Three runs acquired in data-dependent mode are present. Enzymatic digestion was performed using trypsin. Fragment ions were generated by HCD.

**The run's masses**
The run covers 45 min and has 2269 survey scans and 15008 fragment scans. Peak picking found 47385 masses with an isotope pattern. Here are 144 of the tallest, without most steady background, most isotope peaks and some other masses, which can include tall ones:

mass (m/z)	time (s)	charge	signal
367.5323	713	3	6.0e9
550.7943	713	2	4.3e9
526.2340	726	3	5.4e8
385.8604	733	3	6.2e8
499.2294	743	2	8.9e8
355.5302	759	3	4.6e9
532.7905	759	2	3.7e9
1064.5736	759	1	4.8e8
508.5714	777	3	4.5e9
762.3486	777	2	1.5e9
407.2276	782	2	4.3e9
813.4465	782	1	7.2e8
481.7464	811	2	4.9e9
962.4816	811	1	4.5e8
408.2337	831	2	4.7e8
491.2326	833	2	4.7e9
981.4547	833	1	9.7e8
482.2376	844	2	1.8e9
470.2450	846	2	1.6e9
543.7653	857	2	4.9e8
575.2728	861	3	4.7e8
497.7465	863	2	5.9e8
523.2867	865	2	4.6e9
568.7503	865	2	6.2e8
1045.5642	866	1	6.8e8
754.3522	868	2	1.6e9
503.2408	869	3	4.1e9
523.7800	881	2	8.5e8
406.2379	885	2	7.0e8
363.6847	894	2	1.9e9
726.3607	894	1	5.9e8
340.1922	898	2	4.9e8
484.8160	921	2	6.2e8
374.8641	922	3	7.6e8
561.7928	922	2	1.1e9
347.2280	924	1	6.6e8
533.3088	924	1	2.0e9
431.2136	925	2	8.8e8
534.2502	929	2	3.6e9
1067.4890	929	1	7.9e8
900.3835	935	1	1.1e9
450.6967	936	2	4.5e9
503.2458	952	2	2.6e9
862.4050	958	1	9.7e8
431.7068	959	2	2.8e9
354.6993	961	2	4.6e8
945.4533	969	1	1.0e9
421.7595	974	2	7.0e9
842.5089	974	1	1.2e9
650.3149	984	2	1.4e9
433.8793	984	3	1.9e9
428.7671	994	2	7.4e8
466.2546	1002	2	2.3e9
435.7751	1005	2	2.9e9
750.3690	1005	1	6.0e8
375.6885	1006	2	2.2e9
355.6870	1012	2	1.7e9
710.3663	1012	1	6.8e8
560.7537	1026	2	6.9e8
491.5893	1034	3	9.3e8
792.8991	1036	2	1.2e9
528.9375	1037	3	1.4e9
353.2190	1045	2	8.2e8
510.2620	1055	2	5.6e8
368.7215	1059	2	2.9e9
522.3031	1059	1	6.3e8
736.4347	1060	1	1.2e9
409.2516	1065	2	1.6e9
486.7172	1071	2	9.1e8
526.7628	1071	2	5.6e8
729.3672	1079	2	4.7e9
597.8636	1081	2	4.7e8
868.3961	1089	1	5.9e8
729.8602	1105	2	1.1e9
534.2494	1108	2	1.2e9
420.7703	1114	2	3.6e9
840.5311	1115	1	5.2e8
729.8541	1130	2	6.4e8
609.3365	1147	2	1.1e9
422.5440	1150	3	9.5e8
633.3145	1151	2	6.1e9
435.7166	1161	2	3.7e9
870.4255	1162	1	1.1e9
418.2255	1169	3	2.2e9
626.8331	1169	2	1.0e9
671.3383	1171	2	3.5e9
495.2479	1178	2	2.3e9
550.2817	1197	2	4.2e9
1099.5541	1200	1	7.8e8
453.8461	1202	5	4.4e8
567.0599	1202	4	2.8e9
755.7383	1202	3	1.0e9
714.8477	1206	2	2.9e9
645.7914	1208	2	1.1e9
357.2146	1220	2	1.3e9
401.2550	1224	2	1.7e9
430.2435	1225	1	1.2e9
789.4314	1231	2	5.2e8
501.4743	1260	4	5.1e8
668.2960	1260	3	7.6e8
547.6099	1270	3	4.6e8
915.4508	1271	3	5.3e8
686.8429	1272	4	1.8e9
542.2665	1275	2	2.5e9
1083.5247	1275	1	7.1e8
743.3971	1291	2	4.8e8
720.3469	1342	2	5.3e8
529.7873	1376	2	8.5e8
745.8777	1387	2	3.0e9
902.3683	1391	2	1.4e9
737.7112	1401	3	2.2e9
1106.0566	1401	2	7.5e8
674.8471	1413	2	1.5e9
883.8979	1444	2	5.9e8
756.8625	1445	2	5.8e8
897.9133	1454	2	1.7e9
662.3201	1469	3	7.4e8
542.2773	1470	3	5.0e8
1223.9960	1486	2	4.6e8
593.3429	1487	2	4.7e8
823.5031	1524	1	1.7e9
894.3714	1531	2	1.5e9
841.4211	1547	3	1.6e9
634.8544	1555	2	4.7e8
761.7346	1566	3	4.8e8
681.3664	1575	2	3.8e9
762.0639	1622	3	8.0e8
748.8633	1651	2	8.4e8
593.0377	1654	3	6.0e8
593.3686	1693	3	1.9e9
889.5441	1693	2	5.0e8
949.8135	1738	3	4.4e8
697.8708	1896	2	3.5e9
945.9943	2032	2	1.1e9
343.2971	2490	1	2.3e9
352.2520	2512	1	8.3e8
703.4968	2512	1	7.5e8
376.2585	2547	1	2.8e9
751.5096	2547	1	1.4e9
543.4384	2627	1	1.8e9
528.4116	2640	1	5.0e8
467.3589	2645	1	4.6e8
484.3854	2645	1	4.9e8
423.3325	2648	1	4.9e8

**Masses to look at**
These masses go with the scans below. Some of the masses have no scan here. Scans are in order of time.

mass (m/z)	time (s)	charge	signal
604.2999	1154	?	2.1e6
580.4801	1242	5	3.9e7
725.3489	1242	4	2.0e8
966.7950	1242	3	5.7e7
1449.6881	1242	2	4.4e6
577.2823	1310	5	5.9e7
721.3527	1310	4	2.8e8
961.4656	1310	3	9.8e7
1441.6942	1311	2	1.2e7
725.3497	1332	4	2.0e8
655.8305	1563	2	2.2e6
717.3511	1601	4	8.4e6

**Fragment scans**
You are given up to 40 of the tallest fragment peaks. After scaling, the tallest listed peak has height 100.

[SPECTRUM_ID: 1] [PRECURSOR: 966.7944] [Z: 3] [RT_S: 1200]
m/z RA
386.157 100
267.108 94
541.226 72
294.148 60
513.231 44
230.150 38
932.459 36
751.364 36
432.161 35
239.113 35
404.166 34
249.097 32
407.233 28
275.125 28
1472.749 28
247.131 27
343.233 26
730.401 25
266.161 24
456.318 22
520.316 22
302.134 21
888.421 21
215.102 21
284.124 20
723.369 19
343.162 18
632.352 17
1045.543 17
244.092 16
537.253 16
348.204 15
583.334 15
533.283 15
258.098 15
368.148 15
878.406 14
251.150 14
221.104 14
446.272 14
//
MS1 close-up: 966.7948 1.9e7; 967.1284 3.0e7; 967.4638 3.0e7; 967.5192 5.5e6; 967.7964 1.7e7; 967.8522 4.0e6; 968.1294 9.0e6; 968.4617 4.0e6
ID: HEHHPLHGQVMDEQTM(ox)VQDILLM(ox)K (prob. 65%); HEHHPLHGQVM(ox)DEQTMVQDILLM(ox)K (prob. 25%)
Localization is not certain.
Interpreted peaks (best match): b3-H2O+ (386.157), b2+ (267.108), b4+ (541.226), y2+ (294.148), a4+ (513.231), y2-CH4SO+ (230.150), b6+ (751.364), a2+ (239.113), b3+ (404.166), b2-H2O+ (249.097), y3+ (407.233), int HH (275.125), int HH-CO (247.131), y3-CH4SO+ (343.233), y4-CH4SO+ (456.318), y4+ (520.316), b7+ (888.421), a6+ (723.369), int VQD (343.162), int PLHGQV (632.352), int QD (244.092), b9++ (537.253), int HPL (348.204), int PLHGQ (533.283), int LH (251.150)

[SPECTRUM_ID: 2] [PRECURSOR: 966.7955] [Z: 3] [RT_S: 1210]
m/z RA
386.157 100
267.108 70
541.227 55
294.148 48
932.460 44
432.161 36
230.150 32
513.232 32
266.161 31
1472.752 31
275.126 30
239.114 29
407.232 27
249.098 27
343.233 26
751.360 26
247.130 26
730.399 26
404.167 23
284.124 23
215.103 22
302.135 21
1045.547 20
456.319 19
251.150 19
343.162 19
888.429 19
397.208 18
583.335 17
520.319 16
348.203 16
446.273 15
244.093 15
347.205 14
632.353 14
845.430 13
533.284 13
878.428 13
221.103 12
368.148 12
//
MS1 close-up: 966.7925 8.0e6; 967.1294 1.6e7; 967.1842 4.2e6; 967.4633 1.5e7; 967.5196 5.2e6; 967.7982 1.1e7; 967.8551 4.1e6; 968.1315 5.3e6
ID: HEHHPLHGQVMDEQTM(ox)VQDILLM(ox)K (prob. 60%); HEHHPLHGQVM(ox)DEQTMVQDILLM(ox)K (prob. 30%)
Localization is not certain.
Interpreted peaks (best match): b3-H2O+ (386.157), b2+ (267.108), b4+ (541.227), y2+ (294.148), y2-CH4SO+ (230.150), a4+ (513.232), int HH (275.126), a2+ (239.114), y3+ (407.232), b2-H2O+ (249.098), y3-CH4SO+ (343.233), b6+ (751.360), int HH-CO (247.130), b3+ (404.167), y4-CH4SO+ (456.319), int LH (251.150), int VQD (343.162), b7+ (888.429), y4+ (520.319), int HPL (348.203), int QD (244.093), int PLHGQV (632.353), int PLHGQ (533.284)

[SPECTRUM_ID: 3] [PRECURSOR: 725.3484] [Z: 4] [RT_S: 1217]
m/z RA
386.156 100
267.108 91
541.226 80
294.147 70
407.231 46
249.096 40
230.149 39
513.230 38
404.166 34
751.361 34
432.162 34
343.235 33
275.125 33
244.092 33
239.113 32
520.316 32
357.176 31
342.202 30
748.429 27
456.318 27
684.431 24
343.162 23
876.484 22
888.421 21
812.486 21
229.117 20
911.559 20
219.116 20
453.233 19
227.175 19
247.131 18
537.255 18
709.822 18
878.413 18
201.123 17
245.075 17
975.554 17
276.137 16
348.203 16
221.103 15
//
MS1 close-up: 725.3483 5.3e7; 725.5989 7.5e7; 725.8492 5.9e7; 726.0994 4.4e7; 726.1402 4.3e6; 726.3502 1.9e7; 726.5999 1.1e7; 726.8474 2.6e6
ID: HEHHPLHGQVMDEQTM(ox)VQDILLM(ox)K (prob. 95%)
Interpreted peaks: b3-H2O+ (386.156), b2+ (267.108), b4+ (541.226), y2+ (294.147), y3+ (407.231), b2-H2O+ (249.096), y2-CH4SO+ (230.149), a4+ (513.230), b3+ (404.166), b6+ (751.361), y3-CH4SO+ (343.235), int HH (275.125), int QD (244.092), a2+ (239.113), y4+ (520.316), int QDI (357.176), int DIL (342.202), y6+ (748.429), y4-CH4SO+ (456.318), y6-CH4SO+ (684.431), int VQD (343.162), y7+ (876.484), b7+ (888.421), y7-CH4SO+ (812.486), int DI (229.117), y8-CH4SO+ (911.559), int IL (227.175), int HH-CO (247.131), b9++ (537.255), b12++ (709.822), int DI-CO (201.123), int DE (245.075), y8+ (975.554), y2-H2O+ (276.137), int HPL (348.203)

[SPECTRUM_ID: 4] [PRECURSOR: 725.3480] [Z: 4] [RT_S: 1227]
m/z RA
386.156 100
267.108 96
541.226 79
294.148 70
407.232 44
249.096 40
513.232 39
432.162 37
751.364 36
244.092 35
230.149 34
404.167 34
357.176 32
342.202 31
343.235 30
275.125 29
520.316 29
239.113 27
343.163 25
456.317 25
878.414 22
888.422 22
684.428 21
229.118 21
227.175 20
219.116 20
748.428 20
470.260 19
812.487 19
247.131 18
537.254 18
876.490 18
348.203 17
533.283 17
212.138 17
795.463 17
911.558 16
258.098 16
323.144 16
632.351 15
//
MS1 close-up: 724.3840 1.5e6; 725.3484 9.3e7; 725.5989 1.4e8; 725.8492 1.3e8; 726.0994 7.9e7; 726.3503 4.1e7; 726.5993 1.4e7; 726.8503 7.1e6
The same precursor as scan 3 and at about the same time. Recurring here: scan 3's b6+, b7+, b9++, y2+, y3+, y4+, y6+ and y7+.
ID: HEHHPLHGQVMDEQTM(ox)VQDILLM(ox)K (prob. 70%); HEHHPLHGQVM(ox)DEQTMVQDILLM(ox)K (prob. 20%)
Localization is not certain.
Interpreted peaks (best match): b3-H2O+ (386.156), b2+ (267.108), b4+ (541.226), y2+ (294.148), y3+ (407.232), b2-H2O+ (249.096), a4+ (513.232), b6+ (751.364), int QD (244.092), y2-CH4SO+ (230.149), b3+ (404.167), int QDI (357.176), int DIL (342.202), y3-CH4SO+ (343.235), int HH (275.125), y4+ (520.316), a2+ (239.113), int VQD (343.163), y4-CH4SO+ (456.317), b7+ (888.422), y6-CH4SO+ (684.428), int DI (229.118), int IL (227.175), y6+ (748.428), int QDIL (470.260), y7-CH4SO+ (812.487), int HH-CO (247.131), b9++ (537.254), y7+ (876.490), int HPL (348.203), int PLHGQ (533.283), y8-CH4SO+ (911.558), int HGQ (323.144), int PLHGQV (632.351)

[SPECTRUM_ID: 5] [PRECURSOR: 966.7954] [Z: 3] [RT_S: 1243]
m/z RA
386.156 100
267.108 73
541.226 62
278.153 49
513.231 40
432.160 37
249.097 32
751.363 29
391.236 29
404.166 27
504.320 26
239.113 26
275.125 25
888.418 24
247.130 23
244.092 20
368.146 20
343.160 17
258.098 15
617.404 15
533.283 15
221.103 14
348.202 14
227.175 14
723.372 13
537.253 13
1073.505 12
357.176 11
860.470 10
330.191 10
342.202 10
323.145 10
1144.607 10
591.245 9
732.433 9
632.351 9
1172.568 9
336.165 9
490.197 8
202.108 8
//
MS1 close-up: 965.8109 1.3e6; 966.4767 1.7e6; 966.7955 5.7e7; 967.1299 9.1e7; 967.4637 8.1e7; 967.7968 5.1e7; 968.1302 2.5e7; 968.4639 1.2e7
The same neutral mass as scan 3, in a different charge state and at about the same time. A modification may sit on another residue here, which would move the fragments between the two sites. The peaks in common include scan 3's b2+, b3+, b4+, b6+, b7+ and b9++.
ID: HEHHPLHGQVM(ox)DEQTM(ox)VQDILLMK (prob. 99%)
Interpreted peaks: b3-H2O+ (386.156), b2+ (267.108), b4+ (541.226), y2+ (278.153), a4+ (513.231), b2-H2O+ (249.097), b6+ (751.363), y3+ (391.236), b3+ (404.166), y4+ (504.320), a2+ (239.113), int HH (275.125), b7+ (888.418), int HH-CO (247.130), int QD (244.092), int VQD (343.160), y5+ (617.404), int PLHGQ (533.283), int HPL (348.202), int IL (227.175), a6+ (723.372), b9++ (537.253), b9+ (1073.505), int QDI (357.176), int DIL (342.202), int HGQ (323.145), y6+ (732.433), int PLHGQV (632.351), b10+ (1172.568), int QVM(ox)D (490.197)

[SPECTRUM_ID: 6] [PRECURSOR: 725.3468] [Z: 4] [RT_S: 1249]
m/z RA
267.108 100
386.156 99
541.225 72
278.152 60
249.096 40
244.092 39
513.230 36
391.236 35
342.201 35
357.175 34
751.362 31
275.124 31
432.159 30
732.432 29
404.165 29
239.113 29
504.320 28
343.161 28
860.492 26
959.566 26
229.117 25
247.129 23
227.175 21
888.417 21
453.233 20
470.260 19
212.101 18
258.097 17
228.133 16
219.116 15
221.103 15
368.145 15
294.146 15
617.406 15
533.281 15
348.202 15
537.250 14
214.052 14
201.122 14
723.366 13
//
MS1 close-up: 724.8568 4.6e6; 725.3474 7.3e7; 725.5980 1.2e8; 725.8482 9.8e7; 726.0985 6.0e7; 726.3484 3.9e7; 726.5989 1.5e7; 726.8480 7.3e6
Same neutral mass as scan 5, at another charge and at about the same time. Recurring here: scan 5's b6+, b7+, b9++, y2+, y3+, y4+, y5+ and y6+.
ID: HEHHPLHGQVM(ox)DEQTM(ox)VQDILLMK (prob. 99%)
Interpreted peaks: b2+ (267.108), b3-H2O+ (386.156), b4+ (541.225), y2+ (278.152), b2-H2O+ (249.096), int QD (244.092), a4+ (513.230), y3+ (391.236), int DIL (342.201), int QDI (357.175), b6+ (751.362), int HH (275.124), y6+ (732.432), b3+ (404.165), a2+ (239.113), y4+ (504.320), int VQD (343.161), y7+ (860.492), y8+ (959.566), int DI (229.117), int HH-CO (247.129), int IL (227.175), b7+ (888.417), int QDIL (470.260), int QV (228.133), y5+ (617.406), int PLHGQ (533.281), int HPL (348.202), b9++ (537.250), int DI-CO (201.122), a6+ (723.366)

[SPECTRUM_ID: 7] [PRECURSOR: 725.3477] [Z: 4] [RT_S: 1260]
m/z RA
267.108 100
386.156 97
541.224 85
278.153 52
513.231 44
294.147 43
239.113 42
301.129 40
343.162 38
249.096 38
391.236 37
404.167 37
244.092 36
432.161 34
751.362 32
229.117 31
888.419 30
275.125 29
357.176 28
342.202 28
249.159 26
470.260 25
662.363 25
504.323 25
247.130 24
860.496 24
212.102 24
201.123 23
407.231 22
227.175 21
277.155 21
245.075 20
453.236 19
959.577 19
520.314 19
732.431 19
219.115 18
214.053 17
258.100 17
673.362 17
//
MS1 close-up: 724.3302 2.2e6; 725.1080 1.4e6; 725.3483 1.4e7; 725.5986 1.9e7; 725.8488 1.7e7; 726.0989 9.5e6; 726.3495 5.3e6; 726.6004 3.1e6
Same neutral mass as scan 5, at another charge and at about the same time. Shared peaks include that scan's b3+, b4+, b6+, b7+, y2+, y3+, y4+ and y6+.
ID: HEHHPLHGQVM(ox)DEQTM(ox)VQDILLMK (prob. 90%)
Interpreted peaks: b2+ (267.108), b3-H2O+ (386.156), b4+ (541.224), y2+ (278.153), a4+ (513.231), a2+ (239.113), int VQD (343.162), b2-H2O+ (249.096), y3+ (391.236), b3+ (404.167), int QD (244.092), b6+ (751.362), int DI (229.117), b7+ (888.419), int HH (275.125), int QDI (357.176), int DIL (342.202), int QDIL (470.260), y4+ (504.323), int HH-CO (247.130), y7+ (860.496), int DI-CO (201.123), int IL (227.175), int DE (245.075), y6+ (732.431)

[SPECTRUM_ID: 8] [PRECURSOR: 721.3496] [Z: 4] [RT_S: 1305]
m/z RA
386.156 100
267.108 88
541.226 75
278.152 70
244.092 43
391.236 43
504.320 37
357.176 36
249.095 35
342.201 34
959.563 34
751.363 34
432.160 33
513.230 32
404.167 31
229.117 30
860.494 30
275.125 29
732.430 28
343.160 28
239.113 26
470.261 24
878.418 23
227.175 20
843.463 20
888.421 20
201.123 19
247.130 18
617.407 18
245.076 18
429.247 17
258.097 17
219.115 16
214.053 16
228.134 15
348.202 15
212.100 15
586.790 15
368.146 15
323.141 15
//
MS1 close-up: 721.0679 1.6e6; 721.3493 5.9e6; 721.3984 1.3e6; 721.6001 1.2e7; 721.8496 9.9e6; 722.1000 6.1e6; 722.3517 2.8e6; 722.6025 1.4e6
Relative to scan 6, this peptide measures about 15.99 Da lighter. The peaks in common include scan 6's b7+, y2+, y3+, y4+, y5+, y6+, y7+ and y8+.
ID: HEHHPLHGQVMDEQTM(ox)VQDILLMK (prob. 65%); HEHHPLHGQVM(ox)DEQTMVQDILLMK (prob. 35%)
Localization is not certain.
Interpreted peaks (best match): b3-H2O+ (386.156), b2+ (267.108), b4+ (541.226), y2+ (278.152), int QD (244.092), y3+ (391.236), y4+ (504.320), int QDI (357.176), b2-H2O+ (249.095), int DIL (342.201), y8+ (959.563), b6+ (751.363), a4+ (513.230), b3+ (404.167), int DI (229.117), y7+ (860.494), int HH (275.125), y6+ (732.430), int VQD (343.160), a2+ (239.113), int QDIL (470.261), int IL (227.175), y7-NH3+ (843.463), b7+ (888.421), int DI-CO (201.123), int HH-CO (247.130), y5+ (617.407), int DE (245.076), int QV (228.134), int HPL (348.202), b10++ (586.790)

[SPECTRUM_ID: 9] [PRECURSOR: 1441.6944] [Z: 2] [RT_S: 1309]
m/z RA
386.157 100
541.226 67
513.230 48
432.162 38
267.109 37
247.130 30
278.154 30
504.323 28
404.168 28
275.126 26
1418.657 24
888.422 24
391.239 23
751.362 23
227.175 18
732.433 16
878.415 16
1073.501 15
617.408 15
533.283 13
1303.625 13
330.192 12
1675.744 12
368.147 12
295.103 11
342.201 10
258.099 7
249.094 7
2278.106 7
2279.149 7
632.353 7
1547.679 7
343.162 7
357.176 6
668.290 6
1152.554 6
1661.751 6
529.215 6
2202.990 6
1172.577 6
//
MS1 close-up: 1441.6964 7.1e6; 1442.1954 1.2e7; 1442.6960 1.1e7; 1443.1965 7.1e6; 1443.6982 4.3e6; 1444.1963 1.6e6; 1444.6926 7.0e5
Against scan 6, the neutral mass is about 15.98 Da lighter. Recurring here: scan 6's b4+, b6+, b7+, y2+, y3+, y4+, y5+ and y6+.
ID: HEHHPLHGQVMDEQTM(ox)VQDILLMK (prob. 99%)
Interpreted peaks: b3-H2O+ (386.157), b4+ (541.226), a4+ (513.230), b2+ (267.109), int HH-CO (247.130), y2+ (278.154), y4+ (504.323), b3+ (404.168), int HH (275.126), b12+ (1418.657), b7+ (888.422), y3+ (391.239), b6+ (751.362), int IL (227.175), y6+ (732.433), b9+ (1073.501), y5+ (617.408), int PLHGQ (533.283), b11+ (1303.625), b14+ (1675.744), int DIL (342.201), b2-H2O+ (249.094), int PLHGQV (632.353), b13+ (1547.679), int VQD (343.162), int QDI (357.176), b10+ (1172.577)

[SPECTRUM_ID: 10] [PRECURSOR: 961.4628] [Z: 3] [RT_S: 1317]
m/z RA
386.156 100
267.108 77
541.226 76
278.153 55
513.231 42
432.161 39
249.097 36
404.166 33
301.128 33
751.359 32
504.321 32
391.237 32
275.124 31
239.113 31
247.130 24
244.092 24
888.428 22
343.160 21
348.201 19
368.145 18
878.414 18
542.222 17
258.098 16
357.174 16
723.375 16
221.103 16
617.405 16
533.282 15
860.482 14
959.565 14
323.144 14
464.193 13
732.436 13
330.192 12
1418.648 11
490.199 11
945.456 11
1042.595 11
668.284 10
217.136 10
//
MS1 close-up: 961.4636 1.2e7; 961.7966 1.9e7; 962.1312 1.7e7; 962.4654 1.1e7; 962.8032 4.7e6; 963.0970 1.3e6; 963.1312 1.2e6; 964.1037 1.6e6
The same neutral mass as scan 9, in a different charge state and at about the same time. Recurring here: scan 9's b6+, b7+, b12+, y2+, y3+, y4+, y5+ and y6+.
ID: HEHHPLHGQVMDEQTM(ox)VQDILLMK (prob. 85%); HEHHPLHGQVM(ox)DEQTMVQDILLMK (prob. 15%)
Localization is not certain.
Interpreted peaks (best match): b3-H2O+ (386.156), b2+ (267.108), b4+ (541.226), y2+ (278.153), a4+ (513.231), b2-H2O+ (249.097), b3+ (404.166), b6+ (751.359), y4+ (504.321), y3+ (391.237), int HH (275.124), a2+ (239.113), int HH-CO (247.130), int QD (244.092), b7+ (888.428), int VQD (343.160), int HPL (348.201), int QDI (357.174), y5+ (617.405), int PLHGQ (533.282), y7+ (860.482), y8+ (959.565), int HGQ (323.144), y6+ (732.436), b12+ (1418.648), int M(ox)VQD (490.199), b8+ (945.456), y9-CH4SO+ (1042.595)

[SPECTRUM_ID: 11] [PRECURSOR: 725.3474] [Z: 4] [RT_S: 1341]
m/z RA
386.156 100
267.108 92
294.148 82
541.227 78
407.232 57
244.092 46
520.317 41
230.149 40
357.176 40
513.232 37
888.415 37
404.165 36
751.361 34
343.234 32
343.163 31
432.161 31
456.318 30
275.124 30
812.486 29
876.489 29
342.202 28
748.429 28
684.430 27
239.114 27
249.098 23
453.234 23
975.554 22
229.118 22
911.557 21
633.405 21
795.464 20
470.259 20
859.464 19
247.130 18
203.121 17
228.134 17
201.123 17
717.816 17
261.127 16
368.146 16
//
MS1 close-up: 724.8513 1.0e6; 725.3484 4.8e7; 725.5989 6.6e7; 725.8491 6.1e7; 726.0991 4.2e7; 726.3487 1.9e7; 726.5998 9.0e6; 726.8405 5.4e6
The same precursor as scan 7. A modification may sit on another residue here, which would move the fragments between the two sites. Shared peaks include that scan's b2+, b3+, b4+, b6+ and b7+.
ID: HEHHPLHGQVM(ox)DEQTMVQDILLM(ox)K (prob. 70%); HEHHPLHGQVMDEQTM(ox)VQDILLM(ox)K (prob. 25%)
Localization is not certain.
Interpreted peaks (best match): b3-H2O+ (386.156), b2+ (267.108), y2+ (294.148), b4+ (541.227), y3+ (407.232), int QD (244.092), y4+ (520.317), y2-CH4SO+ (230.149), int QDI (357.176), a4+ (513.232), b7+ (888.415), b3+ (404.165), b6+ (751.361), y3-CH4SO+ (343.234), int VQD (343.163), y4-CH4SO+ (456.318), int HH (275.124), y7-CH4SO+ (812.486), y7+ (876.489), int DIL (342.202), y6+ (748.429), y6-CH4SO+ (684.430), a2+ (239.114), b2-H2O+ (249.098), y8+ (975.554), int DI (229.118), y8-CH4SO+ (911.557), y5+ (633.405), int QDIL (470.259), y7-NH3+ (859.464), int HH-CO (247.130), int QV (228.134), int DI-CO (201.123), b12++ (717.816), int LM(ox) (261.127)

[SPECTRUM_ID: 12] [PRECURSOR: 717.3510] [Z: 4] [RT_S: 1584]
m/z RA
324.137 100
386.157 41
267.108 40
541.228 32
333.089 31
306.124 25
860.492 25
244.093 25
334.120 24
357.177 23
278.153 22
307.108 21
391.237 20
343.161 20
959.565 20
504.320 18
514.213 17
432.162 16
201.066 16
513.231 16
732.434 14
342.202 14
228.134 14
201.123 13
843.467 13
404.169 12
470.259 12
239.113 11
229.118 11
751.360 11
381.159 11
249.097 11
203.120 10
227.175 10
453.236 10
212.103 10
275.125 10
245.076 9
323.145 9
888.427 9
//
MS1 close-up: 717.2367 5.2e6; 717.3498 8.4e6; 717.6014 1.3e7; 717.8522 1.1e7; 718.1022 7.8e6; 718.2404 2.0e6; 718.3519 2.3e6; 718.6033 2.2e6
Relative to scan 10, this peptide measures about 15.99 Da lighter. Shared peaks include that scan's b6+, b7+, y2+, y3+, y4+, y6+, y7+ and y8+.
ID: HEHHPLHGQVMDEQTMVQDILLMK (prob. 90%)
Interpreted peaks: b3-H2O+ (386.157), b2+ (267.108), b4+ (541.228), y7+ (860.492), int QDI (357.177), y2+ (278.153), y3+ (391.237), int VQD (343.161), y8+ (959.565), y4+ (504.320), a4+ (513.231), y6+ (732.434), int DIL (342.202), y7-NH3+ (843.467), b3+ (404.169), int QDIL (470.259), a2+ (239.113), b6+ (751.360), b2-H2O+ (249.097), int HGQ (323.145), b7+ (888.427)

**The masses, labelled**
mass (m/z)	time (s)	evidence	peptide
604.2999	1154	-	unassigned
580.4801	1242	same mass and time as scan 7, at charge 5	HEHHPLHGQVM(ox)DEQTM(ox)VQDILLMK
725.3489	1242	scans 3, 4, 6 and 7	HEHHPLHGQVM(ox)DEQTM(ox)VQDILLMK
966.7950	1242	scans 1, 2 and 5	HEHHPLHGQVM(ox)DEQTM(ox)VQDILLMK
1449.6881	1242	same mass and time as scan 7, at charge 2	HEHHPLHGQVM(ox)DEQTM(ox)VQDILLMK
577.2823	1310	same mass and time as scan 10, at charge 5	HEHHPLHGQVMDEQTM(ox)VQDILLMK (site uncertain)
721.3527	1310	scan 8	HEHHPLHGQVMDEQTM(ox)VQDILLMK (site uncertain)
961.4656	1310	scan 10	HEHHPLHGQVMDEQTM(ox)VQDILLMK (site uncertain)
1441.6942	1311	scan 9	HEHHPLHGQVMDEQTM(ox)VQDILLMK
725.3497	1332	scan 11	HEHHPLHGQVM(ox)DEQTMVQDILLM(ox)K (site uncertain)
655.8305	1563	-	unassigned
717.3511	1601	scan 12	HEHHPLHGQVMDEQTMVQDILLMK